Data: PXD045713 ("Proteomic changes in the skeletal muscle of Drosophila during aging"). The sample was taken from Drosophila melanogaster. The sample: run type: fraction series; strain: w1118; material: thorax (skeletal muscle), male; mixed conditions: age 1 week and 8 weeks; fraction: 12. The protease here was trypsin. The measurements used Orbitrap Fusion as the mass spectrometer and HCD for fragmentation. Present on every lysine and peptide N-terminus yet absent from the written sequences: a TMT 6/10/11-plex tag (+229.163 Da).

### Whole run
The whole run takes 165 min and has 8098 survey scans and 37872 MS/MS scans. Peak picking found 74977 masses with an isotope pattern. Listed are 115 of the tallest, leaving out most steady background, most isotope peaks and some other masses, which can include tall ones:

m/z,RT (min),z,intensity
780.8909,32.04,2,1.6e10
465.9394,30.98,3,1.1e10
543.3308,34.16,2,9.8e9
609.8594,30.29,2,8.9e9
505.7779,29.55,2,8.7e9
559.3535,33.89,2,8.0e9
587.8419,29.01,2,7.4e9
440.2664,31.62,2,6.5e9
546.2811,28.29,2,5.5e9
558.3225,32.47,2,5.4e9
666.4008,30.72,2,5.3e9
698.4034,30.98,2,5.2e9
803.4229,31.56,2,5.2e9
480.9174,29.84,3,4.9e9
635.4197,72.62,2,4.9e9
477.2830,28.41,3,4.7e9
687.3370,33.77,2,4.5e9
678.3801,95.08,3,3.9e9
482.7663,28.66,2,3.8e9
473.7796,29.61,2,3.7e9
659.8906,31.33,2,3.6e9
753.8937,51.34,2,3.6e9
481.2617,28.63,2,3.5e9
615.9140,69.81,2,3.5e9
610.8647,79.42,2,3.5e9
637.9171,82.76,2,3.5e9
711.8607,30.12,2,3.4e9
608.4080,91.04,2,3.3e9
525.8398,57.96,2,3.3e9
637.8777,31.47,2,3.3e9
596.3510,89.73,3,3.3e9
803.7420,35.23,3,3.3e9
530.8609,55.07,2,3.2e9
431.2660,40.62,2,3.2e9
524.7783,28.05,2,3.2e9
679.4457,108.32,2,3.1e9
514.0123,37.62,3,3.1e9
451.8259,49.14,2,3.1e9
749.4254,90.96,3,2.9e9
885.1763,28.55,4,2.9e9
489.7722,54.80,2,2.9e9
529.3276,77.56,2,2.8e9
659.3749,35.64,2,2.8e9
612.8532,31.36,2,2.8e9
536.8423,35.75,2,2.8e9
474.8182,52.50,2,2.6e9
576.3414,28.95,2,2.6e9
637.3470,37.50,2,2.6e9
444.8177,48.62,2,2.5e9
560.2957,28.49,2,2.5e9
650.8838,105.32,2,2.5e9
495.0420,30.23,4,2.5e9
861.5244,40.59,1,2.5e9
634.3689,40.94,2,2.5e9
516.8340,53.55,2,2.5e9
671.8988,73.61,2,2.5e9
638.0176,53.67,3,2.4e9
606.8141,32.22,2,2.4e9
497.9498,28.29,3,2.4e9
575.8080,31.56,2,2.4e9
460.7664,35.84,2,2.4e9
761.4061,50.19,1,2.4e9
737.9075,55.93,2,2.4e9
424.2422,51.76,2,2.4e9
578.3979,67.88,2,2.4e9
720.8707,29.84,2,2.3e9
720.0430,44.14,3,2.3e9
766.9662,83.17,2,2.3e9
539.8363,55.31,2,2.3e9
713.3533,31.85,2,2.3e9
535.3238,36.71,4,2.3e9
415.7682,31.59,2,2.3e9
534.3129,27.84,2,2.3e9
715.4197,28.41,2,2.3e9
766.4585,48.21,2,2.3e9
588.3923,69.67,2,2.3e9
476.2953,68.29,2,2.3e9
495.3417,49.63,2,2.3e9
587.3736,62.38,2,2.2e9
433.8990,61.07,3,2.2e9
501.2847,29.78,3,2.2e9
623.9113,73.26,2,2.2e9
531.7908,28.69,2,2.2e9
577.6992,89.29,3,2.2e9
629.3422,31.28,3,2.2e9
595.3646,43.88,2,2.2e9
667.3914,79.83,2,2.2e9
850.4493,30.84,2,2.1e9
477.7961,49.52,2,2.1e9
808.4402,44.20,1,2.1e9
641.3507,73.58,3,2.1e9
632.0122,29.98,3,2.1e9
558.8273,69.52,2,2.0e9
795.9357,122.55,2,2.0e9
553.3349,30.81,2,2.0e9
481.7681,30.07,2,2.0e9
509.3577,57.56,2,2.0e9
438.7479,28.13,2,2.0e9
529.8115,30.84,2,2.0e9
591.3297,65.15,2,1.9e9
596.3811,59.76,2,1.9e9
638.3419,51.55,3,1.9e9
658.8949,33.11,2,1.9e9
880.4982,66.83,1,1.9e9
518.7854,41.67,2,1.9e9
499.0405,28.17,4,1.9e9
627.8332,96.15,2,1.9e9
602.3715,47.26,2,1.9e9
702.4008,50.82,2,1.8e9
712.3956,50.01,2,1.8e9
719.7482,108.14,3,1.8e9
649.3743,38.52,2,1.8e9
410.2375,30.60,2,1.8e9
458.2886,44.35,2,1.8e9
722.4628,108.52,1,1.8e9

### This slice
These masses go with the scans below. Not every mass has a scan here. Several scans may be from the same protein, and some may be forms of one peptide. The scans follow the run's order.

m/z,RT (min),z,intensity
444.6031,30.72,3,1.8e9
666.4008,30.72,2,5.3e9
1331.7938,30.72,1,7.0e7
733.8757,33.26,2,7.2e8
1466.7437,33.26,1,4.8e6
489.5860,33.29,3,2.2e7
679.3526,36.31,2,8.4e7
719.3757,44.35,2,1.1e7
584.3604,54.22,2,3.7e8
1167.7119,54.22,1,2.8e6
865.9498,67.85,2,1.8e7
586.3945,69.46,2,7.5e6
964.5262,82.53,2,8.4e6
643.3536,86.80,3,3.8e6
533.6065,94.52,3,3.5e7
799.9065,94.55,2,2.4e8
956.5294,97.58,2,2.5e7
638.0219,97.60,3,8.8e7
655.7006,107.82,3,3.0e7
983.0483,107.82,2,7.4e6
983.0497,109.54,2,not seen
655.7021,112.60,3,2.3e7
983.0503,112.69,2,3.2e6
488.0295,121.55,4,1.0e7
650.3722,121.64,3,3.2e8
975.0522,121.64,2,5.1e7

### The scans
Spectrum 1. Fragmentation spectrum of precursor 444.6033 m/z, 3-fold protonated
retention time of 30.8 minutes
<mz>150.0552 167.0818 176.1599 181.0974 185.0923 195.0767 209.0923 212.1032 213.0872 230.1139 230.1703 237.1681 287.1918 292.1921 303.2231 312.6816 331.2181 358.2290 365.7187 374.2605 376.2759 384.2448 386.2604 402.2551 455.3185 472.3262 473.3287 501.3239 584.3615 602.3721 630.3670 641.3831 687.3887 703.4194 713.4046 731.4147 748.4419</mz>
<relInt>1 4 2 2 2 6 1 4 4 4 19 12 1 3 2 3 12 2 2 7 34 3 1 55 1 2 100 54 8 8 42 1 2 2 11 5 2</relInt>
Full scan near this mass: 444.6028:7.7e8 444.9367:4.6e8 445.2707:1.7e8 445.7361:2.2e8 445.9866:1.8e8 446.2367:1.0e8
Hits:
  TAVETQPK (secure, 99%)
Source protein: Multifunctional fusion protein (P5CDh1, Q8T3P0)
Peaks accounted for: 212.1032 [internal TQ-H2O]; 230.1139 [internal TQ]; 230.1703 [whole tag]; 237.1681 [y2++]; 303.2231 [a1]; 331.2181 [b1]; 374.2605 [a2]; 376.2759 [y1]; 384.2448 [b2-H2O]; 402.2551 [b2]; 455.3185 [y2-H2O]; 473.3287 [y2]; 501.3239 [b3]; 584.3615 [y3-NH3]; 602.3721 [a4]; 630.3670 [b4]; 703.4194 [a5]; 713.4046 [b5-H2O]; 731.4147 [b5]

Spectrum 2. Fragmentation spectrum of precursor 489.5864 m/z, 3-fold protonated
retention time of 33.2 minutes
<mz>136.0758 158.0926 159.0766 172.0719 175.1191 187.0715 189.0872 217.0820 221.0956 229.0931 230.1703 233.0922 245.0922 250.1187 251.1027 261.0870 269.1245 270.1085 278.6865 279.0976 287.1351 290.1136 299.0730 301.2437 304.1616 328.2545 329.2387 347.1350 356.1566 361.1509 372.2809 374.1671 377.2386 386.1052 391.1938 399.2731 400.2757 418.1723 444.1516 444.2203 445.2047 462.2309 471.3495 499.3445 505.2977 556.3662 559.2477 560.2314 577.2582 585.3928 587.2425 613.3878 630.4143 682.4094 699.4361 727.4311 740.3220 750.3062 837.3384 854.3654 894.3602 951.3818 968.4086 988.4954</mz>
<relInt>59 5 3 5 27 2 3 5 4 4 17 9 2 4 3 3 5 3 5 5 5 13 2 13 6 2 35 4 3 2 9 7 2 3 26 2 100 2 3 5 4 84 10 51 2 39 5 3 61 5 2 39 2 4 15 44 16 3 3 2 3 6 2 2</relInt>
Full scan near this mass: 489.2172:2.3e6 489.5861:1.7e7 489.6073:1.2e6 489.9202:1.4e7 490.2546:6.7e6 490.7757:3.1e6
Hits:
  VAVGGNYDASER (secure, 99%)
Source protein: Aldehyde dehydrogenase type III, isoform Q (Aldh-III, A0A0C4DHC8)
Peaks accounted for: 136.0758 [Y immonium]; 158.0926 [y1-NH3]; 159.0766 [internal AS]; 172.0719 [internal GN]; 175.1191 [y1]; 187.0715 [internal DA]; 189.0872 [internal SE-CO]; 217.0820 [internal SE]; 229.0931 [internal GGN]; 230.1703 [whole tag]; 251.1027 [internal YD-CO]; 279.0976 [internal YD]; 287.1351 [y2-NH3]; 301.2437 [a1]; 304.1616 [y2]; 329.2387 [b1]; 372.2809 [a2]; 374.1671 [y3-NH3]; 391.1938 [y3]; 400.2757 [b2]; 444.2203 [y4-H2O]; 445.2047 [y4-NH3]; 462.2309 [y4]; 471.3495 [a3]; 499.3445 [b3]; 556.3662 [b4]; 559.2477 [y5-H2O]; 560.2314 [y5-NH3]; 577.2582 [y5]; 585.3928 [a5]; 613.3878 [b5]; 699.4361 [a6]; 727.4311 [b6]; 740.3220 [y6]; 837.3384 [y7-NH3]; 854.3654 [y7]; 894.3602 [y8-NH3]; 951.3818 [y9-NH3]; 968.4086 [y9]; 988.4954 [b8-NH3]

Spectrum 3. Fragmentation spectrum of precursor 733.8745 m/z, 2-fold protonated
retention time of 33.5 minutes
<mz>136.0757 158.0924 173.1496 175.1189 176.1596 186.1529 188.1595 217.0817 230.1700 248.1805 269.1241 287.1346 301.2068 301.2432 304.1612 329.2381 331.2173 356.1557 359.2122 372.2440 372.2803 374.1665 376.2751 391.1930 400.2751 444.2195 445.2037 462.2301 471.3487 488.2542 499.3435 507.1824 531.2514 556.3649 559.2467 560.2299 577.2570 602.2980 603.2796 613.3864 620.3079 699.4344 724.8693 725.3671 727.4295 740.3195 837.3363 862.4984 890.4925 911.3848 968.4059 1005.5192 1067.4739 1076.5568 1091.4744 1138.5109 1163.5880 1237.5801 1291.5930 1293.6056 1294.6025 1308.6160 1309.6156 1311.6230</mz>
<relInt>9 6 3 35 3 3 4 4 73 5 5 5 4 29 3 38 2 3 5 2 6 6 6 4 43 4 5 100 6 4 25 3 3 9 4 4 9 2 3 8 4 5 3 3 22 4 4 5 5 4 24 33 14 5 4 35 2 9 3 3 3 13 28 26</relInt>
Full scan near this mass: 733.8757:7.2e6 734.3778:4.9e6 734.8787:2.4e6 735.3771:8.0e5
Same neutral mass as scan 2, at another charge and at about the same time. Recurring here: scan 2's b6, y1, y2, y3, y4, y5, y6 and y9.
Hits:
  VAVGGNYDASER (secure, 99%)
Source protein: Aldehyde dehydrogenase type III, isoform Q (Aldh-III, A0A0C4DHC8)
Peaks accounted for: 136.0757 [Y immonium]; 158.0924 [y1-NH3]; 175.1189 [y1]; 217.0817 [internal SE]; 230.1700 [whole tag]; 287.1346 [y2-NH3]; 301.2432 [a1]; 304.1612 [y2]; 329.2381 [b1]; 372.2803 [a2]; 374.1665 [y3-NH3]; 391.1930 [y3]; 400.2751 [b2]; 444.2195 [y4-H2O]; 445.2037 [y4-NH3]; 462.2301 [y4]; 471.3487 [a3]; 499.3435 [b3]; 556.3649 [b4]; 559.2467 [y5-H2O]; 560.2299 [y5-NH3]; 577.2570 [y5]; 613.3864 [b5]; 699.4344 [a6]; 724.8693 [p-H2O++]; 725.3671 [p-NH3++]; 727.4295 [b6]; 740.3195 [y6]; 837.3363 [y7-NH3]; 862.4984 [a7]; 890.4925 [b7]; 911.3848 [y8]; 968.4059 [y9]; 1005.5192 [b8]; 1067.4739 [y10]; 1076.5568 [b9]; 1138.5109 [y11]; 1163.5880 [b10]

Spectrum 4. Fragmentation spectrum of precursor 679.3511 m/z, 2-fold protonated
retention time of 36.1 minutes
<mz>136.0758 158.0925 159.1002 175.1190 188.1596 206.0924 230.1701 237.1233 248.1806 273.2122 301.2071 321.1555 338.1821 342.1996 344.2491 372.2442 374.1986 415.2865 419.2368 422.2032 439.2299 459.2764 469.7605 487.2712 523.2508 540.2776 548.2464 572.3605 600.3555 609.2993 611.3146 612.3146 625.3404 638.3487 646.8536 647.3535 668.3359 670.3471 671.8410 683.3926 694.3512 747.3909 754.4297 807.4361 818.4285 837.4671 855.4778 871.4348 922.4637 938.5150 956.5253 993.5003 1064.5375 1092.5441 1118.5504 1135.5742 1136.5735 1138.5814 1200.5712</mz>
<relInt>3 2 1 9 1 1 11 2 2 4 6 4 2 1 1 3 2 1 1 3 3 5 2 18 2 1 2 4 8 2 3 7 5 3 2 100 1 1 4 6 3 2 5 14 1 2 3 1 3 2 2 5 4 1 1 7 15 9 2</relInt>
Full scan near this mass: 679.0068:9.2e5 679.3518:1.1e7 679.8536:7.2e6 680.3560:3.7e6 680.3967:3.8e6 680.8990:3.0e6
Hits:
  AADLM(+15.99)ATTYR (secure, 99%)
Source protein: Multifunctional fusion protein (P5CDh1, Q8T3P0)
Peaks accounted for: 136.0758 [Y immonium]; 158.0925 [y1-NH3]; 175.1190 [y1]; 230.1701 [whole tag]; 273.2122 [a1]; 301.2071 [b1]; 321.1555 [y2-NH3]; 338.1821 [y2]; 344.2491 [a2]; 372.2442 [b2]; 422.2032 [y3-NH3]; 439.2299 [y3]; 459.2764 [a3]; 487.2712 [b3]; 523.2508 [y4-NH3]; 540.2776 [y4]; 572.3605 [a4]; 600.3555 [b4]; 611.3146 [y5]; 647.3535 [p-CH4SO++]; 670.3471 [p-H2O++]; 683.3926 [b5-CH4SO]; 694.3512 [y6-CH4SO]; 747.3909 [b5]; 754.4297 [b6-CH4SO]; 807.4361 [y7-CH4SO]; 818.4285 [b6]; 855.4778 [b7-CH4SO]; 871.4348 [y7]; 922.4637 [y8-CH4SO]; 956.5253 [b8-CH4SO]; 993.5003 [y9-CH4SO]

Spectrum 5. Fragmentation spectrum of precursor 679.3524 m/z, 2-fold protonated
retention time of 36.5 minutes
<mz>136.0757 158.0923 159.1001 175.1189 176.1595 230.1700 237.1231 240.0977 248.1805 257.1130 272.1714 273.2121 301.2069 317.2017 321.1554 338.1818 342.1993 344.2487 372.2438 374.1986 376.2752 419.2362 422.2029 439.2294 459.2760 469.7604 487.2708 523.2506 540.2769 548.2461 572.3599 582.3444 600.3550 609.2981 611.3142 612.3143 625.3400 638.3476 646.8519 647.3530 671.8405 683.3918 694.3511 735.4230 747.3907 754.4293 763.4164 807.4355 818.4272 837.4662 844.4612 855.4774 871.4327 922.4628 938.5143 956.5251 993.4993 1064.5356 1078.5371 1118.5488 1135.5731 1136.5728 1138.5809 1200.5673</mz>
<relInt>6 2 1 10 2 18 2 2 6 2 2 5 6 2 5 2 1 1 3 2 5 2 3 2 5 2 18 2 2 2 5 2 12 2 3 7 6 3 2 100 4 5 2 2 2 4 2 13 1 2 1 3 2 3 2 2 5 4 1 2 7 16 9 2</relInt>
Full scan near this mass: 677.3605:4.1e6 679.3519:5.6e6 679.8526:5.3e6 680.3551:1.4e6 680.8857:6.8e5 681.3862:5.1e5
The same precursor as scan 4 and at about the same time. Shared peaks include scan 4's b5, b6, y1, y2, y3, y4, y5 and y7.
Hits:
  AADLM(+15.99)ATTYR (secure, 99%)
Source protein: Multifunctional fusion protein (P5CDh1, Q8T3P0)
Peaks accounted for: 136.0757 [Y immonium]; 158.0923 [y1-NH3]; 175.1189 [y1]; 230.1700 [whole tag]; 273.2121 [a1]; 301.2069 [b1]; 321.1554 [y2-NH3]; 338.1818 [y2]; 344.2487 [a2]; 372.2438 [b2]; 422.2029 [y3-NH3]; 439.2294 [y3]; 459.2760 [a3]; 487.2708 [b3]; 523.2506 [y4-NH3]; 540.2769 [y4]; 572.3599 [a4]; 582.3444 [b4-H2O]; 600.3550 [b4]; 611.3142 [y5]; 647.3530 [p-CH4SO++]; 683.3918 [b5-CH4SO]; 694.3511 [y6-CH4SO]; 747.3907 [b5]; 754.4293 [b6-CH4SO]; 807.4355 [y7-CH4SO]; 818.4272 [b6]; 855.4774 [b7-CH4SO]; 871.4327 [y7]; 922.4628 [y8-CH4SO]; 956.5251 [b8-CH4SO]; 993.4993 [y9-CH4SO]

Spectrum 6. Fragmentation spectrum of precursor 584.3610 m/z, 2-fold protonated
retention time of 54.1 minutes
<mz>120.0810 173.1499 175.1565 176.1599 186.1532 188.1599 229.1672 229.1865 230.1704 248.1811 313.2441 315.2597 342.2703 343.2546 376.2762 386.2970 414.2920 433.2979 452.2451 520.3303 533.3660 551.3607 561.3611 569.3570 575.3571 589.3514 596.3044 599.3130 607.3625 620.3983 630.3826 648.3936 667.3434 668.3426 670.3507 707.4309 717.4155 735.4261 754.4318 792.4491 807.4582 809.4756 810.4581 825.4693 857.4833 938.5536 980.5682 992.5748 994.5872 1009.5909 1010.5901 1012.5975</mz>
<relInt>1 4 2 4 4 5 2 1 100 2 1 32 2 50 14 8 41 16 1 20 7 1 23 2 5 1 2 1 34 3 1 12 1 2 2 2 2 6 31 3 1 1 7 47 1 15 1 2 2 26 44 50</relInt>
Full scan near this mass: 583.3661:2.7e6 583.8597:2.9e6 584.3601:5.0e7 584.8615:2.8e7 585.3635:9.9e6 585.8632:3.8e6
Hits:
  LAFSSGK (secure, 99%)
Source protein: Aldehyde dehydrogenase type III, isoform Q (Aldh-III, A0A0C4DHC8)
Peaks accounted for: 120.0810 [F immonium]; 230.1704 [whole tag]; 315.2597 [a1]; 343.2546 [b1]; 376.2762 [y1]; 386.2970 [a2]; 414.2920 [b2]; 433.2979 [y2]; 520.3303 [y3]; 533.3660 [a3]; 561.3611 [b3]; 575.3571 [p-H2O++]; 589.3514 [y4-H2O]; 607.3625 [y4]; 620.3983 [a4]; 630.3826 [b4-H2O]; 648.3936 [b4]; 707.4309 [a5]; 717.4155 [b5-H2O]; 735.4261 [b5]; 754.4318 [y5]; 792.4491 [b6]; 807.4582 [y6-H2O]; 825.4693 [y6]

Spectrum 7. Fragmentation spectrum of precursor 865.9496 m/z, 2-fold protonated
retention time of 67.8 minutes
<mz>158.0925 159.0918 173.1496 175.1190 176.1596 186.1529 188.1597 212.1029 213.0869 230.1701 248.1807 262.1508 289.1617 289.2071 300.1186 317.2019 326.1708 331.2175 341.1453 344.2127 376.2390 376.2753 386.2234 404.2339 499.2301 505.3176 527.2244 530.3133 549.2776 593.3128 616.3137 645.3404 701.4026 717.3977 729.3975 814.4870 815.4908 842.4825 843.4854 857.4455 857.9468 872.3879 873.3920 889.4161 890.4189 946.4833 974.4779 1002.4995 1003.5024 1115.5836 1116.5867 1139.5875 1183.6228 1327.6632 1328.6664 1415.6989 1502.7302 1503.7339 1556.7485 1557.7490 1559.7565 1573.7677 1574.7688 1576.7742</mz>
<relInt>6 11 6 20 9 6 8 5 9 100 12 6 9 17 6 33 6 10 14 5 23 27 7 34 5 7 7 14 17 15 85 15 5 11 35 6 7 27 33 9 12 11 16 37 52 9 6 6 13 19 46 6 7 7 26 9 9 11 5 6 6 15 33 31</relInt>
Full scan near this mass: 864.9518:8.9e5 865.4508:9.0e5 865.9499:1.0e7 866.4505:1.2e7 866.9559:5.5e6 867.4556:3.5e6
Hits:
  SSPDIIPGGEWTSR (secure, 99%)
Source protein: AP-2 complex subunit alpha (AP-2alpha, P91926)
Peaks accounted for: 158.0925 [y1-NH3]; 159.0918 [W immonium]; 175.1190 [y1]; 212.1029 [internal PGG]; 230.1701 [whole tag]; 262.1508 [y2]; 289.2071 [a1]; 300.1186 [internal SPD]; 317.2019 [b1]; 326.1708 [internal PDI]; 341.1453 [internal PGGE]; 376.2390 [a2]; 386.2234 [b2-H2O]; 404.2339 [b2]; 527.2244 [internal PGGEW]; 549.2776 [y4]; 616.3137 [b4]; 701.4026 [a5]; 729.3975 [b5]; 814.4870 [a6]; 842.4825 [b6]; 872.3879 [y8-NH3]; 889.4161 [y8]; 1002.4995 [y9]; 1115.5836 [y10]; 1327.6632 [y12]

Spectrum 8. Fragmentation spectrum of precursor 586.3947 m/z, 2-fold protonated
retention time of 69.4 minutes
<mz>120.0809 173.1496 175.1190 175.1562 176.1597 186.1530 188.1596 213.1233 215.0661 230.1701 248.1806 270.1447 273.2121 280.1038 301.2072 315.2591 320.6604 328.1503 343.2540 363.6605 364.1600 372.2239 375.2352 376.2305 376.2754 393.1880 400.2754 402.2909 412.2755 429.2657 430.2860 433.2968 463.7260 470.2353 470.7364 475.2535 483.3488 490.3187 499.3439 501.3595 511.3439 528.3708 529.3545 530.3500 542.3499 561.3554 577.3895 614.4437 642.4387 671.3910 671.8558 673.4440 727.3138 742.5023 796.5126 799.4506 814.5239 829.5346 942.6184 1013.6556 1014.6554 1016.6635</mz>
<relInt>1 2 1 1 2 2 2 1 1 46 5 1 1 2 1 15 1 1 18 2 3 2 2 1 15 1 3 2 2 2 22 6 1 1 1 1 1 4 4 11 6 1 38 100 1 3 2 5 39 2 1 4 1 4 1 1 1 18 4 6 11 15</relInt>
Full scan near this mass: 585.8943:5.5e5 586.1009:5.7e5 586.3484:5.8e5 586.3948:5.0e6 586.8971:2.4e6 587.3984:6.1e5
Hits:
  ISVIPGK (secure, 99%)
Source protein: Probable histone-arginine methyltransferase CARMER (Art4, Q9VH48)
Peaks accounted for: 230.1701 [whole tag]; 315.2591 [a1]; 343.2540 [b1]; 376.2754 [y1]; 402.2909 [a2]; 412.2755 [b2-H2O]; 430.2860 [b2]; 433.2968 [y2]; 501.3595 [a3]; 511.3439 [b3-H2O]; 529.3545 [b3]; 530.3500 [y3]; 577.3895 [p-H2O++]; 614.4437 [a4]; 642.4387 [b4]; 742.5023 [y5]; 796.5126 [b6]; 829.5346 [y6]

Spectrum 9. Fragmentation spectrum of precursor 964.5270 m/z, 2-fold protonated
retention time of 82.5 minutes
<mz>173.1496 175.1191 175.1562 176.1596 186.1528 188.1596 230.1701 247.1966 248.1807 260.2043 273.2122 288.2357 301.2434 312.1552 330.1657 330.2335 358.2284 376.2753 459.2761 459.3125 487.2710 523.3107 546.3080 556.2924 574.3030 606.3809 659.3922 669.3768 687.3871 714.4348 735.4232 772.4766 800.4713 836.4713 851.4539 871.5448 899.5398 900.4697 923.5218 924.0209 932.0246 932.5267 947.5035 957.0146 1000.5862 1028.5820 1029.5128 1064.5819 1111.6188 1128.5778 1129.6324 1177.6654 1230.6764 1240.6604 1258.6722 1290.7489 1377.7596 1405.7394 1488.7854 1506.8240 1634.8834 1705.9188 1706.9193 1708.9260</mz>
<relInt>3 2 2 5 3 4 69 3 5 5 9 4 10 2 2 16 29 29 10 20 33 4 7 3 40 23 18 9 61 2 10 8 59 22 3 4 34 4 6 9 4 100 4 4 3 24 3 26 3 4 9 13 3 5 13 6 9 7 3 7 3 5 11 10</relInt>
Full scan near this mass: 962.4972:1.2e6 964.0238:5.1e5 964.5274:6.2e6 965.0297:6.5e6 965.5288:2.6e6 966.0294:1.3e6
Hits:
  QESLIVETEFM(+15.99)K (secure, 99%)
Source protein: Aldehyde dehydrogenase type III, isoform Q (Aldh-III, A0A0C4DHC8)
Peaks accounted for: 230.1701 [whole tag]; 312.1552 [internal ESL-H2O]; 330.1657 [internal ESL]; 330.2335 [a1]; 358.2284 [b1]; 376.2753 [y1]; 459.2761 [a2]; 459.3125 [y2-CH4SO]; 487.2710 [b2]; 523.3107 [y2]; 546.3080 [a3]; 556.2924 [b3-H2O]; 574.3030 [b3]; 606.3809 [y3-CH4SO]; 659.3922 [a4]; 669.3768 [b4-H2O]; 687.3871 [b4]; 735.4232 [y4-CH4SO]; 772.4766 [a5]; 800.4713 [b5]; 836.4713 [y5-CH4SO]; 871.5448 [a6]; 899.5398 [b6]; 900.4697 [y5]; 932.5267 [p-CH4SO++]; 1000.5862 [a7]; 1028.5820 [b7]; 1029.5128 [y6]; 1064.5819 [y7-CH4SO]; 1111.6188 [b8-H2O]; 1128.5778 [y7]; 1129.6324 [b8]; 1177.6654 [y8-CH4SO]; 1230.6764 [a9]; 1240.6604 [b9-H2O]; 1258.6722 [b9]; 1290.7489 [y9-CH4SO]; 1405.7394 [b10]; 1488.7854 [b11-CH4SO]; 1506.8240 [y11-CH4SO]

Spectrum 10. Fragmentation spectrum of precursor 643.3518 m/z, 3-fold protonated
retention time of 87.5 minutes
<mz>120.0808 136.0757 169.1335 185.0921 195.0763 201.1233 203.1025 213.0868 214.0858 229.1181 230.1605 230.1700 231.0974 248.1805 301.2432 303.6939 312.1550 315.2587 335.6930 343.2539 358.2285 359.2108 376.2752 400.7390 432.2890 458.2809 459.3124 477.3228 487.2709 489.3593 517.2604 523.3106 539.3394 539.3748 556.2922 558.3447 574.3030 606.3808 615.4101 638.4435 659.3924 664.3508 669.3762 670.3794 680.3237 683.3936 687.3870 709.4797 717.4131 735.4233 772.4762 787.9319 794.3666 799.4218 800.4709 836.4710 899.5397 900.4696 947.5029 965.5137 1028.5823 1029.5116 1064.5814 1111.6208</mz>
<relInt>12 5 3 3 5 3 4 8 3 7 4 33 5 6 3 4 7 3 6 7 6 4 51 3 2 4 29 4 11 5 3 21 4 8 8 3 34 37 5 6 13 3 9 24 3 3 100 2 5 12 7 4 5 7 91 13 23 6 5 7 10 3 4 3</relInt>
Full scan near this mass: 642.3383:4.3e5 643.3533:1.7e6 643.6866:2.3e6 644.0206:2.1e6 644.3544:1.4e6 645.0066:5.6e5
Same neutral mass as scan 9, at another charge, but 5 min later. Recurring here: scan 9's b4, b5, b6, b7, y1, y2, y5 and y6.
Hits:
  QESLIVETEFM(+15.99)K (secure, 99%)
Source protein: Aldehyde dehydrogenase type III, isoform Q (Aldh-III, A0A0C4DHC8)
Peaks accounted for: 120.0808 [F immonium]; 201.1233 [internal SL]; 203.1025 [internal ET-CO]; 213.0868 [internal ET-H2O]; 229.1181 [internal VE]; 230.1700 [whole tag]; 231.0974 [internal ET]; 303.6939 [y3-CH4SO++]; 335.6930 [y3++]; 358.2285 [b1]; 376.2752 [y1]; 459.3124 [y2-CH4SO]; 487.2709 [b2]; 523.3106 [y2]; 556.2922 [b3-H2O]; 574.3030 [b3]; 606.3808 [y3-CH4SO]; 659.3924 [a4]; 669.3762 [b4-H2O]; 670.3794 [y3]; 687.3870 [b4]; 735.4233 [y4-CH4SO]; 772.4762 [a5]; 799.4218 [y4]; 800.4709 [b5]; 836.4710 [y5-CH4SO]; 899.5397 [b6]; 900.4696 [y5]; 965.5137 [y6-CH4SO]; 1028.5823 [b7]; 1029.5116 [y6]; 1064.5814 [y7-CH4SO]; 1111.6208 [b8-H2O]

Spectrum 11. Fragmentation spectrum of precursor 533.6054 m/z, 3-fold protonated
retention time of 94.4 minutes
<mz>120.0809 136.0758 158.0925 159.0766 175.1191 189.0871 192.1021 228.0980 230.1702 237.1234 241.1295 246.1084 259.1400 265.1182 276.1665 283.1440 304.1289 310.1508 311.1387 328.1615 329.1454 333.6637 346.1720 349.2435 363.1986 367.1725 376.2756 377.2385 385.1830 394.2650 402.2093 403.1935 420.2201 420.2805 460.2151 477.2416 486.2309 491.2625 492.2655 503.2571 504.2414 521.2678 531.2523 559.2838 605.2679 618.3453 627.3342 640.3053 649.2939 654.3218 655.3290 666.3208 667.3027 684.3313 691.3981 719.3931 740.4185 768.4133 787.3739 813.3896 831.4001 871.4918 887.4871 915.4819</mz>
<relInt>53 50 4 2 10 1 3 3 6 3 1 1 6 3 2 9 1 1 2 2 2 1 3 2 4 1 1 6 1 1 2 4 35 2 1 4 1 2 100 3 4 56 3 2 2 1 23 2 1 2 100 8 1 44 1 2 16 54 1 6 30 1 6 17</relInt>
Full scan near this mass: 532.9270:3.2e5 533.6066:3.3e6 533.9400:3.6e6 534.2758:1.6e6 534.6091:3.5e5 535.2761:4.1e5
Hits:
  FDYIFYTGSTR (secure, 99%)
Source protein: Aldehyde dehydrogenase type III, isoform Q (Aldh-III, A0A0C4DHC8)
Peaks accounted for: 120.0809 [F immonium]; 136.0758 [Y immonium]; 158.0925 [y1-NH3]; 159.0766 [internal TG]; 175.1191 [y1]; 189.0871 [internal ST]; 228.0980 [internal TGS-H2O]; 230.1702 [whole tag]; 237.1234 [internal YT-CO]; 246.1084 [internal TGS]; 259.1400 [y2-NH3]; 265.1182 [internal YT]; 276.1665 [y2]; 283.1440 [internal FY-CO]; 311.1387 [internal FY]; 333.6637 [y6-H2O++]; 346.1720 [y3-NH3]; 349.2435 [a1]; 363.1986 [y3]; 377.2385 [b1]; 402.2093 [y4-H2O]; 403.1935 [y4-NH3]; 420.2201 [y4]; 492.2655 [b2]; 503.2571 [y5-H2O]; 504.2414 [y5-NH3]; 521.2678 [y5]; 627.3342 [a3]; 655.3290 [b3]; 666.3208 [y6-H2O]; 667.3027 [y6-NH3]; 684.3313 [y6]; 740.4185 [a4]; 768.4133 [b4]; 813.3896 [y7-H2O]; 831.4001 [y7]; 887.4871 [a5]; 915.4819 [b5]

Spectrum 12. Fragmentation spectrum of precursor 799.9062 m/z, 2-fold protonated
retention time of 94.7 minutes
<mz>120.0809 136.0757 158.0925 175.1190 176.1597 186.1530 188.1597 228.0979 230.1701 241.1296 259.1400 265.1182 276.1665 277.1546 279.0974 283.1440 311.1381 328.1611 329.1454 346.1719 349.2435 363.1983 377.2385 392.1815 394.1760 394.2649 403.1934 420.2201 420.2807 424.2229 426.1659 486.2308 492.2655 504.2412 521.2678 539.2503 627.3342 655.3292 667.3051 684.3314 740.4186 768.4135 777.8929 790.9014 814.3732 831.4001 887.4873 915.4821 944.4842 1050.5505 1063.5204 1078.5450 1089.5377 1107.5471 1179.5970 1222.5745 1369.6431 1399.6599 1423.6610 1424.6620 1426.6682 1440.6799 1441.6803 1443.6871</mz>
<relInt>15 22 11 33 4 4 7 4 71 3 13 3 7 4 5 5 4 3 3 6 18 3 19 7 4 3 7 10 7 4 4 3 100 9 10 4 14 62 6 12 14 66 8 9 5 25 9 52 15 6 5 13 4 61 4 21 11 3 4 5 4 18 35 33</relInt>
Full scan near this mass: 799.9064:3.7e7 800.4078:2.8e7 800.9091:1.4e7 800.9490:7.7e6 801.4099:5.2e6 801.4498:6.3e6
The same neutral mass as scan 11, in a different charge state and at about the same time. Shared peaks include scan 11's b5, y1, y2, y3, y4, y5, y6 and y7.
Hits:
  FDYIFYTGSTR (secure, 99%)
Source protein: Aldehyde dehydrogenase type III, isoform Q (Aldh-III, A0A0C4DHC8)
Peaks accounted for: 120.0809 [F immonium]; 136.0757 [Y immonium]; 158.0925 [y1-NH3]; 175.1190 [y1]; 230.1701 [whole tag]; 259.1400 [y2-NH3]; 265.1182 [internal YT]; 276.1665 [y2]; 277.1546 [internal YI]; 279.0974 [internal DY]; 283.1440 [internal FY-CO]; 311.1381 [internal FY]; 346.1719 [y3-NH3]; 349.2435 [a1]; 363.1983 [y3]; 377.2385 [b1]; 392.1815 [internal DYI]; 403.1934 [y4-NH3]; 420.2201 [y4]; 424.2229 [internal YIF]; 492.2655 [b2]; 504.2412 [y5-NH3]; 521.2678 [y5]; 539.2503 [internal DYIF]; 627.3342 [a3]; 655.3292 [b3]; 667.3051 [y6-NH3]; 684.3314 [y6]; 740.4186 [a4]; 768.4135 [b4]; 790.9014 [p-H2O++]; 814.3732 [y7-NH3]; 831.4001 [y7]; 887.4873 [a5]; 915.4821 [b5]; 944.4842 [y8]; 1050.5505 [a6]; 1078.5450 [b6]; 1089.5377 [y9-H2O]; 1107.5471 [y9]; 1179.5970 [b7]; 1222.5745 [y10]

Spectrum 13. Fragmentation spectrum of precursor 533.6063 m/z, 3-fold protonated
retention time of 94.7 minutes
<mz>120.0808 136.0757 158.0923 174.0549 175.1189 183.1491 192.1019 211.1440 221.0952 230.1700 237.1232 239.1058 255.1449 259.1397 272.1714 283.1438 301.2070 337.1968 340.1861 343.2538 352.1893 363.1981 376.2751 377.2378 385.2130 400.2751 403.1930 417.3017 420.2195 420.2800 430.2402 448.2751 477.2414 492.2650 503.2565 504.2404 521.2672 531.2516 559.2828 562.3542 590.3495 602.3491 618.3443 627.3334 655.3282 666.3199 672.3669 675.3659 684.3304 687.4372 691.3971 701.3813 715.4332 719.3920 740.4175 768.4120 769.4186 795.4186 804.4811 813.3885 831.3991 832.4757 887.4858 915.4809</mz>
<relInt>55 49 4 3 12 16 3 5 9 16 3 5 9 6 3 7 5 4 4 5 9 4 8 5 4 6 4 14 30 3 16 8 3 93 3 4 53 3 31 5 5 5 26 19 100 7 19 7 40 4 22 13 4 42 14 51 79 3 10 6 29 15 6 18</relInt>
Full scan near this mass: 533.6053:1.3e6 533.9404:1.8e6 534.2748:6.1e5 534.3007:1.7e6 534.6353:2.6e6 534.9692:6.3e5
Same neutral mass as scan 12, at another charge and at about the same time. Recurring here: that scan's b4, b5, y1, y3, y4, y5, y6 and y7.
Hits:
  FDYIFYTGSTR (secure, 99%)
Source protein: Aldehyde dehydrogenase type III, isoform Q (Aldh-III, A0A0C4DHC8)
Peaks accounted for: 120.0808 [F immonium]; 136.0757 [Y immonium]; 158.0923 [y1-NH3]; 175.1189 [y1]; 230.1700 [whole tag]; 259.1397 [y2-NH3]; 363.1981 [y3]; 377.2378 [b1]; 403.1930 [y4-NH3]; 420.2195 [y4]; 492.2650 [b2]; 503.2565 [y5-H2O]; 504.2404 [y5-NH3]; 521.2672 [y5]; 627.3334 [a3]; 655.3282 [b3]; 666.3199 [y6-H2O]; 684.3304 [y6]; 740.4175 [a4]; 768.4120 [b4]; 813.3885 [y7-H2O]; 831.3991 [y7]; 887.4858 [a5]; 915.4809 [b5]

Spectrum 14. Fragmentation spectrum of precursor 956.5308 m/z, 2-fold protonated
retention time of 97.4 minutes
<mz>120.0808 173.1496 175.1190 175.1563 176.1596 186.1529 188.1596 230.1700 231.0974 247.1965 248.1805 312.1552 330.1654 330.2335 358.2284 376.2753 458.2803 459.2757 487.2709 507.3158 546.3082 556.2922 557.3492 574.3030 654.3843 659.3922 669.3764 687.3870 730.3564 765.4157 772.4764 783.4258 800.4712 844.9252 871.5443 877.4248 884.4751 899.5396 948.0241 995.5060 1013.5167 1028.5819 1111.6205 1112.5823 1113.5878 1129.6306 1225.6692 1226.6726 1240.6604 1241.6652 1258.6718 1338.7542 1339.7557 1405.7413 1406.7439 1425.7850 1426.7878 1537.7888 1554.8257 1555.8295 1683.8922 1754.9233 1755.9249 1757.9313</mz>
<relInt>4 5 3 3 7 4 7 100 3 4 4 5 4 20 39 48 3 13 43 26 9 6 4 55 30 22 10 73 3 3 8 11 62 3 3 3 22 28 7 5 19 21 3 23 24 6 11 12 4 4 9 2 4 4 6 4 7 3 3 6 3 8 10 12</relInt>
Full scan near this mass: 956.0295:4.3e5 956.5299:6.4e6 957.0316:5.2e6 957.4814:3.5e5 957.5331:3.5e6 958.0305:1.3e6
Against scan 10, this peptide measures about 15.99 Da lighter. The peaks in common include scan 10's b1, b2, b3, b4, b5, b6, b7 and y1. Moved by the same mass: scan 10's y2 to 507.3158, y3 to 654.3843, y4 to 783.4258, y5 to 884.4751, y6 to 1013.5167.
Hits:
  QESLIVETEFMK (secure, 99%)
Source protein: Aldehyde dehydrogenase type III, isoform Q (Aldh-III, A0A0C4DHC8)
Peaks accounted for: 120.0808 [F immonium]; 230.1700 [whole tag]; 231.0974 [internal ET]; 312.1552 [internal ESL-H2O]; 330.1654 [internal ESL]; 330.2335 [a1]; 358.2284 [b1]; 376.2753 [y1]; 459.2757 [a2]; 487.2709 [b2]; 507.3158 [y2]; 546.3082 [a3]; 556.2922 [b3-H2O]; 574.3030 [b3]; 654.3843 [y3]; 659.3922 [a4]; 669.3764 [b4-H2O]; 687.3870 [b4]; 765.4157 [y4-H2O]; 772.4764 [a5]; 783.4258 [y4]; 800.4712 [b5]; 871.5443 [a6]; 884.4751 [y5]; 899.5396 [b6]; 995.5060 [y6-H2O]; 1013.5167 [y6]; 1028.5819 [b7]; 1111.6205 [b8-H2O]; 1112.5823 [y7]; 1113.5878 [y7 isotope]; 1129.6306 [b8]; 1225.6692 [y8]; 1226.6726 [y8 isotope]; 1240.6604 [b9-H2O]; 1241.6652 [b9-H2O isotope]; 1258.6718 [b9]; 1338.7542 [y9]; 1405.7413 [b10]; 1406.7439 [b10 isotope]; 1425.7850 [y10]; 1426.7878 [y10 isotope]; 1537.7888 [y11-NH3]; 1554.8257 [y11]

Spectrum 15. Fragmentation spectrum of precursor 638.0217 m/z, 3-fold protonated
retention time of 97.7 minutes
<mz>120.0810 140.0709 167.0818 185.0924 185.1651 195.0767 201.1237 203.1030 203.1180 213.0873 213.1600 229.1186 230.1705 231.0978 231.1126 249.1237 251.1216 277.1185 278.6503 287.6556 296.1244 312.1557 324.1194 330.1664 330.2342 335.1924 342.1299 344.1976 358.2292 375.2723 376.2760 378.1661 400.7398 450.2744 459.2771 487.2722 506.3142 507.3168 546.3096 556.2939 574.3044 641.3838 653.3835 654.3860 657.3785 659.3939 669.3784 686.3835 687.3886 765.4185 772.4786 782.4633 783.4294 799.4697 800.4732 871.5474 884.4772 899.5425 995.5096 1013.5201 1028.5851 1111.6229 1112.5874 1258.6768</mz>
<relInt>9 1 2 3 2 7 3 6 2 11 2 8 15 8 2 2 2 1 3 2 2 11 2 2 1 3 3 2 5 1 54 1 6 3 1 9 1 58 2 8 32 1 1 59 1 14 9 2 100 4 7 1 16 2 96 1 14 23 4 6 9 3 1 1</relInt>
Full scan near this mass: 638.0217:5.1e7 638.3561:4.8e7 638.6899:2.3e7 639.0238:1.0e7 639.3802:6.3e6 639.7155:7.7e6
The same neutral mass as scan 14, in a different charge state and at about the same time. Shared peaks include scan 14's b9, y1, y2, y3, y4, y5, y6 and y7.
Hits:
  QESLIVETEFMK (secure, 99%)
Source protein: Aldehyde dehydrogenase type III, isoform Q (Aldh-III, A0A0C4DHC8)
Peaks accounted for: 120.0810 [F immonium]; 185.1651 [internal IV-CO]; 201.1237 [internal SL]; 203.1030 [internal ET-CO]; 213.0873 [internal ET-H2O]; 213.1600 [internal IV]; 229.1186 [internal VE]; 230.1705 [whole tag]; 231.0978 [internal ET]; 249.1237 [internal EF-CO]; 277.1185 [internal EF]; 312.1557 [internal ESL-H2O]; 330.1664 [internal ESL]; 330.2342 [a1]; 358.2292 [b1]; 376.2760 [y1]; 378.1661 [internal TEF]; 459.2771 [a2]; 487.2722 [b2]; 507.3168 [y2]; 546.3096 [a3]; 556.2939 [b3-H2O]; 574.3044 [b3]; 654.3860 [y3]; 659.3939 [a4]; 669.3784 [b4-H2O]; 687.3886 [b4]; 765.4185 [y4-H2O]; 772.4786 [a5]; 782.4633 [b5-H2O]; 783.4294 [y4]; 800.4732 [b5]; 871.5474 [a6]; 884.4772 [y5]; 899.5425 [b6]; 995.5096 [y6-H2O]; 1013.5201 [y6]; 1028.5851 [b7]; 1111.6229 [b8-H2O]; 1112.5874 [y7]; 1258.6768 [b9]

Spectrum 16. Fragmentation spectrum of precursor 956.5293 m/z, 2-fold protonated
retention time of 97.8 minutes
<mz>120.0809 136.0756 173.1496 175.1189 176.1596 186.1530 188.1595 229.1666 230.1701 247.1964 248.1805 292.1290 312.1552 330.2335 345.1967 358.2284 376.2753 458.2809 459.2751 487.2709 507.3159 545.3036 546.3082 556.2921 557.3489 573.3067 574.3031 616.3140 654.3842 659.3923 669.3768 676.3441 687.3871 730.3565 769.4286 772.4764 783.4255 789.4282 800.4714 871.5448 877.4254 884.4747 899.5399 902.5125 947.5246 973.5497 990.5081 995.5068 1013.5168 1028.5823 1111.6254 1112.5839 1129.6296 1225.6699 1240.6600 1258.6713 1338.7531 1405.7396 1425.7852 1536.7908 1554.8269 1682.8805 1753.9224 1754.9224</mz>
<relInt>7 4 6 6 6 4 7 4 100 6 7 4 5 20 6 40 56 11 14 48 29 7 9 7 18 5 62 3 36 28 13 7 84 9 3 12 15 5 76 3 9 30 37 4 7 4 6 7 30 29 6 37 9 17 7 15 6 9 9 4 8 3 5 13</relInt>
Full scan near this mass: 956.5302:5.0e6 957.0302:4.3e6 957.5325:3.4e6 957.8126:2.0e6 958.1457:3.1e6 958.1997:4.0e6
Same neutral mass as scan 15, in a different charge state and at about the same time. Shared peaks include that scan's b9, y1, y2, y3, y4, y5, y6 and y7.
Hits:
  QESLIVETEFMK (secure, 99%)
Source protein: Aldehyde dehydrogenase type III, isoform Q (Aldh-III, A0A0C4DHC8)
Peaks accounted for: 120.0809 [F immonium]; 230.1701 [whole tag]; 330.2335 [a1]; 358.2284 [b1]; 376.2753 [y1]; 459.2751 [a2]; 487.2709 [b2]; 507.3159 [y2]; 546.3082 [a3]; 556.2921 [b3-H2O]; 574.3031 [b3]; 654.3842 [y3]; 659.3923 [a4]; 669.3768 [b4-H2O]; 687.3871 [b4]; 772.4764 [a5]; 783.4255 [y4]; 800.4714 [b5]; 871.5448 [a6]; 884.4747 [y5]; 899.5399 [b6]; 947.5246 [p-H2O++]; 995.5068 [y6-H2O]; 1013.5168 [y6]; 1028.5823 [b7]; 1111.6254 [b8-H2O]; 1112.5839 [y7]; 1129.6296 [b8]; 1225.6699 [y8]; 1240.6600 [b9-H2O]; 1258.6713 [b9]; 1338.7531 [y9]; 1405.7396 [b10]; 1425.7852 [y10]; 1536.7908 [b11]; 1554.8269 [y11]

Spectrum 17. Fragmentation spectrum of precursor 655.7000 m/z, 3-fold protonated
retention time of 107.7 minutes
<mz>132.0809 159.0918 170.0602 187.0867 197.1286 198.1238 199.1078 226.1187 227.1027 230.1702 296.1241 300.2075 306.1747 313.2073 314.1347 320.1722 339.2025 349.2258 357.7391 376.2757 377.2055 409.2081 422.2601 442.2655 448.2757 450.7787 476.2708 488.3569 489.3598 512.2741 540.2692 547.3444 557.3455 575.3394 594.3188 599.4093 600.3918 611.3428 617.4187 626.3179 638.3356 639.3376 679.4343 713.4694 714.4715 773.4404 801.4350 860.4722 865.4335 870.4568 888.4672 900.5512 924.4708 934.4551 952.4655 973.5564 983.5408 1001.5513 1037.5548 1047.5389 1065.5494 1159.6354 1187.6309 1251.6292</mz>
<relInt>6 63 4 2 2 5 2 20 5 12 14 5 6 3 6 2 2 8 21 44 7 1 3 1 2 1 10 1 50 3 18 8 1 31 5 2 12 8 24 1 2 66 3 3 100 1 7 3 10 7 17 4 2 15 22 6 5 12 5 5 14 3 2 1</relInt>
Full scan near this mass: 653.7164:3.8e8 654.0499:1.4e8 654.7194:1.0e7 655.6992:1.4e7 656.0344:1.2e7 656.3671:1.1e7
Hits:
  M(+15.99)YVPESLWPQIK (secure, 99%)
Source protein: Multifunctional fusion protein (P5CDh1, Q8T3P0)
Peaks accounted for: 159.0918 [W immonium]; 197.1286 [internal VP]; 198.1238 [internal PQ-CO]; 199.1078 [internal PE-CO]; 226.1187 [internal PQ]; 227.1027 [internal PE]; 230.1702 [whole tag]; 296.1241 [internal PES-H2O]; 314.1347 [internal PES]; 339.2025 [internal PQI]; 349.2258 [y4-NH3++]; 357.7391 [y4++]; 376.2757 [y1]; 377.2055 [b1]; 442.2655 [y5-NH3++]; 450.7787 [y5++]; 476.2708 [b2-CH4SO]; 489.3598 [y2]; 512.2741 [a2]; 540.2692 [b2]; 575.3394 [b3-CH4SO]; 599.4093 [y3-H2O]; 600.3918 [y3-NH3]; 611.3428 [a3]; 617.4187 [y3]; 639.3376 [b3]; 714.4715 [y4]; 801.4350 [b5-CH4SO]; 865.4335 [b5]; 888.4672 [b6-CH4SO]; 900.5512 [y5]; 924.4708 [a6]; 934.4551 [b6-H2O]; 952.4655 [b6]; 1001.5513 [b7-CH4SO]; 1037.5548 [a7]; 1047.5389 [b7-H2O]; 1065.5494 [b7]; 1187.6309 [b8-CH4SO]; 1251.6292 [b8]

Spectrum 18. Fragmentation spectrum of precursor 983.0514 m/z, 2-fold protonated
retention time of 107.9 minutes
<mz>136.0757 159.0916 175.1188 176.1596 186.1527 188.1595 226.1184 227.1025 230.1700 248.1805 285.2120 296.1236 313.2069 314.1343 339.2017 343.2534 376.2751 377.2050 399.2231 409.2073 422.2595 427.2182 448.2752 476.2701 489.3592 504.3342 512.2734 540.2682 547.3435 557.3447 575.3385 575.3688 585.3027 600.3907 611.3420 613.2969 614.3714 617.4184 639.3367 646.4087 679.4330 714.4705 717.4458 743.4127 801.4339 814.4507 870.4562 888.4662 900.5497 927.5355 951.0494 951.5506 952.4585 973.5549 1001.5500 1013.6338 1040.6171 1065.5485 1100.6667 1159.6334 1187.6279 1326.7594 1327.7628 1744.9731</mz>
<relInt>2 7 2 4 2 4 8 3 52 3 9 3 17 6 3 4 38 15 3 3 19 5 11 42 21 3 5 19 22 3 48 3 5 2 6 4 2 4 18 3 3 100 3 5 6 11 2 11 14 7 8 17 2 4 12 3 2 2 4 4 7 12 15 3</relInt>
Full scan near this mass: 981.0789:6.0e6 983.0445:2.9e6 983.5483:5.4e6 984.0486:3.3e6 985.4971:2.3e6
The same neutral mass as scan 17, in a different charge state and at about the same time. The peaks in common include that scan's b3, b6, b7, y1, y2, y3, y4 and y5.
Hits:
  M(+15.99)YVPESLWPQIK (secure, 99%)
Source protein: Multifunctional fusion protein (P5CDh1, Q8T3P0)
Peaks accounted for: 136.0757 [Y immonium]; 159.0916 [W immonium]; 230.1700 [whole tag]; 296.1236 [internal PES-H2O]; 314.1343 [internal PES]; 339.2017 [internal PQI]; 376.2751 [y1]; 377.2050 [b1]; 427.2182 [internal PESL]; 476.2701 [b2-CH4SO]; 489.3592 [y2]; 512.2734 [a2]; 540.2682 [b2]; 575.3385 [b3-CH4SO]; 600.3907 [y3-NH3]; 611.3420 [a3]; 613.2969 [internal PESLW]; 617.4184 [y3]; 639.3367 [b3]; 714.4705 [y4]; 801.4339 [b5-CH4SO]; 888.4662 [b6-CH4SO]; 900.5497 [y5]; 951.0494 [p-CH4SO++]; 951.5506 [p-CH4SO++ isotope]; 952.4585 [b6]; 1001.5500 [b7-CH4SO]; 1013.6338 [y6]; 1065.5485 [b7]; 1100.6667 [y7]; 1187.6279 [b8-CH4SO]; 1326.7594 [y9]; 1327.7628 [y9 isotope]

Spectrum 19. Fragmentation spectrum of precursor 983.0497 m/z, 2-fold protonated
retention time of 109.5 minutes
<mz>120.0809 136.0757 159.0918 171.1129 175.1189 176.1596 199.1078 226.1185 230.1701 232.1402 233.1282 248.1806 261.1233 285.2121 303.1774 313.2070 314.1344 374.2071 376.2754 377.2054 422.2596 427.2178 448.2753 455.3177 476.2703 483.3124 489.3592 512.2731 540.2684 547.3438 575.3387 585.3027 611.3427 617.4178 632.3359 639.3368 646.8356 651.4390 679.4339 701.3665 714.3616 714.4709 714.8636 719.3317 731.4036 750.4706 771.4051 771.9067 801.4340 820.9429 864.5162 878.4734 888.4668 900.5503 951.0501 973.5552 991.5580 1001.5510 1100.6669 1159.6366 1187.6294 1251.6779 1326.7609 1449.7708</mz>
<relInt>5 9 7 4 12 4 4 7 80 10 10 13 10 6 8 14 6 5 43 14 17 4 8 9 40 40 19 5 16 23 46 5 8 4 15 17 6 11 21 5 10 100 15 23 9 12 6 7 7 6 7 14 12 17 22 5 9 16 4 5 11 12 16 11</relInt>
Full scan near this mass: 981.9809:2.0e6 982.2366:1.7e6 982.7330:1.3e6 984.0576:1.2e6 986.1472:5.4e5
Same precursor as scan 18, but 2 min later. The peaks in common include that scan's b3, y1, y2, y3, y4, y5, y7 and y9.
Hits:
  M(+15.99)YVPESLWPQIK (secure, 99%)
Source protein: Multifunctional fusion protein (P5CDh1, Q8T3P0)
Peaks accounted for: 136.0757 [Y immonium]; 159.0918 [W immonium]; 230.1701 [whole tag]; 314.1344 [internal PES]; 376.2754 [y1]; 377.2054 [b1]; 427.2178 [internal PESL]; 476.2703 [b2-CH4SO]; 489.3592 [y2]; 512.2731 [a2]; 540.2684 [b2]; 575.3387 [b3-CH4SO]; 611.3427 [a3]; 617.4178 [y3]; 639.3368 [b3]; 714.4709 [y4]; 801.4340 [b5-CH4SO]; 888.4668 [b6-CH4SO]; 900.5503 [y5]; 951.0501 [p-CH4SO++]; 1001.5510 [b7-CH4SO]; 1100.6669 [y7]; 1187.6294 [b8-CH4SO]; 1326.7609 [y9]

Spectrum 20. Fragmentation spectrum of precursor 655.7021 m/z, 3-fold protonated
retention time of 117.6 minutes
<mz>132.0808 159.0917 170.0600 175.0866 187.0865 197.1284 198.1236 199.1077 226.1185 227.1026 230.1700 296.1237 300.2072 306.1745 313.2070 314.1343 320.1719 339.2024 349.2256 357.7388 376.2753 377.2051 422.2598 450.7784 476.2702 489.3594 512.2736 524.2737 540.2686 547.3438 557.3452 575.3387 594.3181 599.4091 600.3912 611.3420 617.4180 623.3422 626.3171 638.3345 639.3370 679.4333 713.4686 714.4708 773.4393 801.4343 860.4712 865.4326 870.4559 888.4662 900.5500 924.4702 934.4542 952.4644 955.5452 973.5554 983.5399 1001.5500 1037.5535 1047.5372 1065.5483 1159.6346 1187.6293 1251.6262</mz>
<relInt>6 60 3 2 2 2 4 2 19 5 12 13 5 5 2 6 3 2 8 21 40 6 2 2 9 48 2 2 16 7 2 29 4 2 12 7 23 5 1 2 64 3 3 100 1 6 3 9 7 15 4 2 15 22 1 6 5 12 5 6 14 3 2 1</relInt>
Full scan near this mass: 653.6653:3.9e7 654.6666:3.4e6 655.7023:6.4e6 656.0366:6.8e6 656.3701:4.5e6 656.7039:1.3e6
The same neutral mass as scan 19, in a different charge state, but 8 min later. The peaks in common include scan 19's b1, b2, b3, y1, y2, y3, y4 and y5.
Hits:
  M(+15.99)YVPESLWPQIK (secure, 99%)
Source protein: Multifunctional fusion protein (P5CDh1, Q8T3P0)
Peaks accounted for: 159.0917 [W immonium]; 197.1284 [internal VP]; 198.1236 [internal PQ-CO]; 199.1077 [internal PE-CO]; 226.1185 [internal PQ]; 227.1026 [internal PE]; 230.1700 [whole tag]; 296.1237 [internal PES-H2O]; 314.1343 [internal PES]; 339.2024 [internal PQI]; 349.2256 [y4-NH3++]; 357.7388 [y4++]; 376.2753 [y1]; 377.2051 [b1]; 450.7784 [y5++]; 476.2702 [b2-CH4SO]; 489.3594 [y2]; 512.2736 [a2]; 540.2686 [b2]; 575.3387 [b3-CH4SO]; 599.4091 [y3-H2O]; 600.3912 [y3-NH3]; 611.3420 [a3]; 617.4180 [y3]; 639.3370 [b3]; 714.4708 [y4]; 801.4343 [b5-CH4SO]; 865.4326 [b5]; 888.4662 [b6-CH4SO]; 900.5500 [y5]; 924.4702 [a6]; 934.4542 [b6-H2O]; 952.4644 [b6]; 1001.5500 [b7-CH4SO]; 1037.5535 [a7]; 1047.5372 [b7-H2O]; 1065.5483 [b7]; 1187.6293 [b8-CH4SO]; 1251.6262 [b8]

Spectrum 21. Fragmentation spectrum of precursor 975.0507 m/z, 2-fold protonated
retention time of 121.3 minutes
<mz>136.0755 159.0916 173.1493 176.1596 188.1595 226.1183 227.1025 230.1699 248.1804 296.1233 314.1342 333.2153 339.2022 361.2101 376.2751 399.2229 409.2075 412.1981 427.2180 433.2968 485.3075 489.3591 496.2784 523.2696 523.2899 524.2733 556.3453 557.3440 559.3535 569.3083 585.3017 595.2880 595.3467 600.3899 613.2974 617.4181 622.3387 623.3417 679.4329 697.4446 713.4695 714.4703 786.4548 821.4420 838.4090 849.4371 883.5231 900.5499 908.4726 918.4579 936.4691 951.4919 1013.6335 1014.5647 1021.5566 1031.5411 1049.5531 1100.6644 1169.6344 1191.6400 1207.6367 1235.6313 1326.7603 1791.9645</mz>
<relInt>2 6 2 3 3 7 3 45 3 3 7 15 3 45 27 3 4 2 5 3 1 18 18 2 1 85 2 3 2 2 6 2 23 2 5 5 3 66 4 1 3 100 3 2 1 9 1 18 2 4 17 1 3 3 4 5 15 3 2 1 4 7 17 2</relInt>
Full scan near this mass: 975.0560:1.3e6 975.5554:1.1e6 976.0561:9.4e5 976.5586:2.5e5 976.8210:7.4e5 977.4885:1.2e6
Against scan 17, this peptide measures about 15.99 Da lighter. Shared peaks include that scan's y1, y2, y3, y4 and y5. Moved by the same mass: that scan's b1 to 361.2101, b2 to 524.2733, b3 to 623.3417, b5 to 849.4371, b6 to 936.4691.
Hits:
  MYVPESLWPQIK (secure, 99%)
Source protein: Multifunctional fusion protein (P5CDh1, Q8T3P0)
Peaks accounted for: 136.0755 [Y immonium]; 159.0916 [W immonium]; 226.1183 [internal PQ]; 227.1025 [internal PE]; 230.1699 [whole tag]; 296.1233 [internal PES-H2O]; 314.1342 [internal PES]; 333.2153 [a1]; 339.2022 [internal PQI]; 361.2101 [b1]; 376.2751 [y1]; 412.1981 [internal WPQ]; 427.2180 [internal PESL]; 489.3591 [y2]; 496.2784 [a2]; 524.2733 [b2]; 595.3467 [a3]; 600.3899 [y3-NH3]; 613.2974 [internal PESLW]; 617.4181 [y3]; 623.3417 [b3]; 697.4446 [y4-NH3]; 714.4703 [y4]; 821.4420 [a5]; 849.4371 [b5]; 883.5231 [y5-NH3]; 900.5499 [y5]; 908.4726 [a6]; 918.4579 [b6-H2O]; 936.4691 [b6]; 1013.6335 [y6]; 1021.5566 [a7]; 1031.5411 [b7-H2O]; 1049.5531 [b7]; 1100.6644 [y7]; 1207.6367 [a8]; 1235.6313 [b8]; 1326.7603 [y9]

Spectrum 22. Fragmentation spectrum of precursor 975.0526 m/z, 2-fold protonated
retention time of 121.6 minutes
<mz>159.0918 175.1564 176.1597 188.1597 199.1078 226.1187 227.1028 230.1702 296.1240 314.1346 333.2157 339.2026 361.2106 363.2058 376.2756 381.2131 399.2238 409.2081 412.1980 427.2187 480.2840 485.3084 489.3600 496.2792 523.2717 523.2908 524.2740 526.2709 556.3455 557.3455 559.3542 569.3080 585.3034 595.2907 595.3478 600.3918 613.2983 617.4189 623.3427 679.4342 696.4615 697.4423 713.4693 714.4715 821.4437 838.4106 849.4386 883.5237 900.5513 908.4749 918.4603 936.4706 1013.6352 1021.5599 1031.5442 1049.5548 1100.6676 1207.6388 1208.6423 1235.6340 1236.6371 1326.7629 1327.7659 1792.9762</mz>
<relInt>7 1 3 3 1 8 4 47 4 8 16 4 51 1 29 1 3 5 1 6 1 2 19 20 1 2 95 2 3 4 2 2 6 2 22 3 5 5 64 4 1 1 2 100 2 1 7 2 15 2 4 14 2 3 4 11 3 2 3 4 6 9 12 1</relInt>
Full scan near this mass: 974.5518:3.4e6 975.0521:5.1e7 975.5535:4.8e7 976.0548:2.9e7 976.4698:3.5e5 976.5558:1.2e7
Same precursor as scan 21 and at about the same time. Shared peaks include that scan's y1, y2, y3, y4, y5, y6, y7 and y9.
Hits:
  MYVPESLWPQIK (secure, 99%)
Source protein: Multifunctional fusion protein (P5CDh1, Q8T3P0)
Peaks accounted for: 159.0918 [W immonium]; 199.1078 [internal PE-CO]; 226.1187 [internal PQ]; 227.1028 [internal PE]; 230.1702 [whole tag]; 296.1240 [internal PES-H2O]; 314.1346 [internal PES]; 333.2157 [a1]; 339.2026 [internal PQI]; 361.2106 [b1]; 376.2756 [y1]; 412.1980 [internal WPQ]; 427.2187 [internal PESL]; 489.3600 [y2]; 496.2792 [a2]; 524.2740 [b2]; 595.3478 [a3]; 600.3918 [y3-NH3]; 613.2983 [internal PESLW]; 617.4189 [y3]; 623.3427 [b3]; 696.4615 [y4-H2O]; 697.4423 [y4-NH3]; 714.4715 [y4]; 821.4437 [a5]; 849.4386 [b5]; 883.5237 [y5-NH3]; 900.5513 [y5]; 908.4749 [a6]; 918.4603 [b6-H2O]; 936.4706 [b6]; 1013.6352 [y6]; 1021.5599 [a7]; 1031.5442 [b7-H2O]; 1049.5548 [b7]; 1100.6676 [y7]; 1207.6388 [a8]; 1208.6423 [a8 isotope]; 1235.6340 [b8]; 1236.6371 [b8 isotope]; 1326.7629 [y9]; 1327.7659 [y9 isotope]

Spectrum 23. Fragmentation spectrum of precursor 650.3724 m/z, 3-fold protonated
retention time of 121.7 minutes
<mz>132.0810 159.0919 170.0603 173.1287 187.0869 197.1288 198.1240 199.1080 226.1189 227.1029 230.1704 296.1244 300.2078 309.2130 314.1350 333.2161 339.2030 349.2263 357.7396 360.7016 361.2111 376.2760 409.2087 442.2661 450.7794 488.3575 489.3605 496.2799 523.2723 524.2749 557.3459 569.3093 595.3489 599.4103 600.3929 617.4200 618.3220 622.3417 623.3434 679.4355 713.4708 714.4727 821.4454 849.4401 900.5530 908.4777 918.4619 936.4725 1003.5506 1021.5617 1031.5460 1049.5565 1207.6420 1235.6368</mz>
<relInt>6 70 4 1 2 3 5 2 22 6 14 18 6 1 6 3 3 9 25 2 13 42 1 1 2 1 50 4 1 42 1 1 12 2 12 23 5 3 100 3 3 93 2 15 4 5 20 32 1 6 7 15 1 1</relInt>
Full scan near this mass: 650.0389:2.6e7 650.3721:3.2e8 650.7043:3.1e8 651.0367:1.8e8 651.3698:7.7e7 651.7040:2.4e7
Same neutral mass as scan 22, at another charge and at about the same time. Shared peaks include that scan's b6, b7, b8, y1, y2, y3, y4 and y5.
Hits:
  MYVPESLWPQIK (secure, 99%)
Source protein: Multifunctional fusion protein (P5CDh1, Q8T3P0)
Peaks accounted for: 159.0919 [W immonium]; 197.1288 [internal VP]; 198.1240 [internal PQ-CO]; 199.1080 [internal PE-CO]; 226.1189 [internal PQ]; 227.1029 [internal PE]; 230.1704 [whole tag]; 296.1244 [internal PES-H2O]; 309.2130 [y3++]; 314.1350 [internal PES]; 333.2161 [a1]; 339.2030 [internal PQI]; 349.2263 [y4-NH3++]; 357.7396 [y4++]; 361.2111 [b1]; 376.2760 [y1]; 442.2661 [y5-NH3++]; 450.7794 [y5++]; 489.3605 [y2]; 496.2799 [a2]; 524.2749 [b2]; 595.3489 [a3]; 599.4103 [y3-H2O]; 600.3929 [y3-NH3]; 617.4200 [y3]; 623.3434 [b3]; 714.4727 [y4]; 821.4454 [a5]; 849.4401 [b5]; 900.5530 [y5]; 908.4777 [a6]; 918.4619 [b6-H2O]; 936.4725 [b6]; 1021.5617 [a7]; 1031.5460 [b7-H2O]; 1049.5565 [b7]; 1207.6420 [a8]; 1235.6368 [b8]

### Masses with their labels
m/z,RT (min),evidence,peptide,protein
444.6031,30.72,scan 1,TAVETQPK,P5CDh1
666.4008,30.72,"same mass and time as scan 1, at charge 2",TAVETQPK,P5CDh1
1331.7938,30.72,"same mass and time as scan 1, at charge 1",TAVETQPK,P5CDh1
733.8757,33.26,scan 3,VAVGGNYDASER,Aldh-III
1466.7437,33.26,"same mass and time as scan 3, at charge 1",VAVGGNYDASER,Aldh-III
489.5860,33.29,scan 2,VAVGGNYDASER,Aldh-III
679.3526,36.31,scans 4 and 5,AADLM(+15.99)ATTYR,P5CDh1
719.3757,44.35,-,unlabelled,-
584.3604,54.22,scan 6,LAFSSGK,Aldh-III
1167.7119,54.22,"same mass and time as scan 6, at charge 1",LAFSSGK,Aldh-III
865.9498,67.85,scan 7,SSPDIIPGGEWTSR,AP-2alpha
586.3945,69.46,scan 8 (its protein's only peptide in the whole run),ISVIPGK,Art4 (rests on one peptide)
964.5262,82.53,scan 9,QESLIVETEFM(+15.99)K,Aldh-III
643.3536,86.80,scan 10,QESLIVETEFM(+15.99)K,Aldh-III
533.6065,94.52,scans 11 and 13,FDYIFYTGSTR,Aldh-III
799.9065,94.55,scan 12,FDYIFYTGSTR,Aldh-III
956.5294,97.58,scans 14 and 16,QESLIVETEFMK,Aldh-III
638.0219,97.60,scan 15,QESLIVETEFMK,Aldh-III
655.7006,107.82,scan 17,M(+15.99)YVPESLWPQIK,P5CDh1
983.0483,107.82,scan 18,M(+15.99)YVPESLWPQIK,P5CDh1
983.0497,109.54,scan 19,M(+15.99)YVPESLWPQIK,P5CDh1
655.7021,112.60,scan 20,M(+15.99)YVPESLWPQIK,P5CDh1
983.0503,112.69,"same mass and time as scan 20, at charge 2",M(+15.99)YVPESLWPQIK,P5CDh1
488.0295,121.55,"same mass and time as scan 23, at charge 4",MYVPESLWPQIK,P5CDh1
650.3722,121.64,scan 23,MYVPESLWPQIK,P5CDh1
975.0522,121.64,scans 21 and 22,MYVPESLWPQIK,P5CDh1

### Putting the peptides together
- Scans 1, 4, 5, 17, 18, 19, 20, 21, 22 and 23: 3 peptides of Multifunctional fusion protein (P5CDh1, Q8T3P0). These scans cover residues 117-124, 140-149 and 365-376 of its 574 residues.
- Scans 2, 3, 6, 9, 10, 11, 12, 13, 14, 15 and 16: 4 peptides of Aldehyde dehydrogenase type III, isoform Q (Aldh-III, A0A0C4DHC8). These scans cover residues 79-85, 123-134, 247-257 and 369-380 of its 564 residues.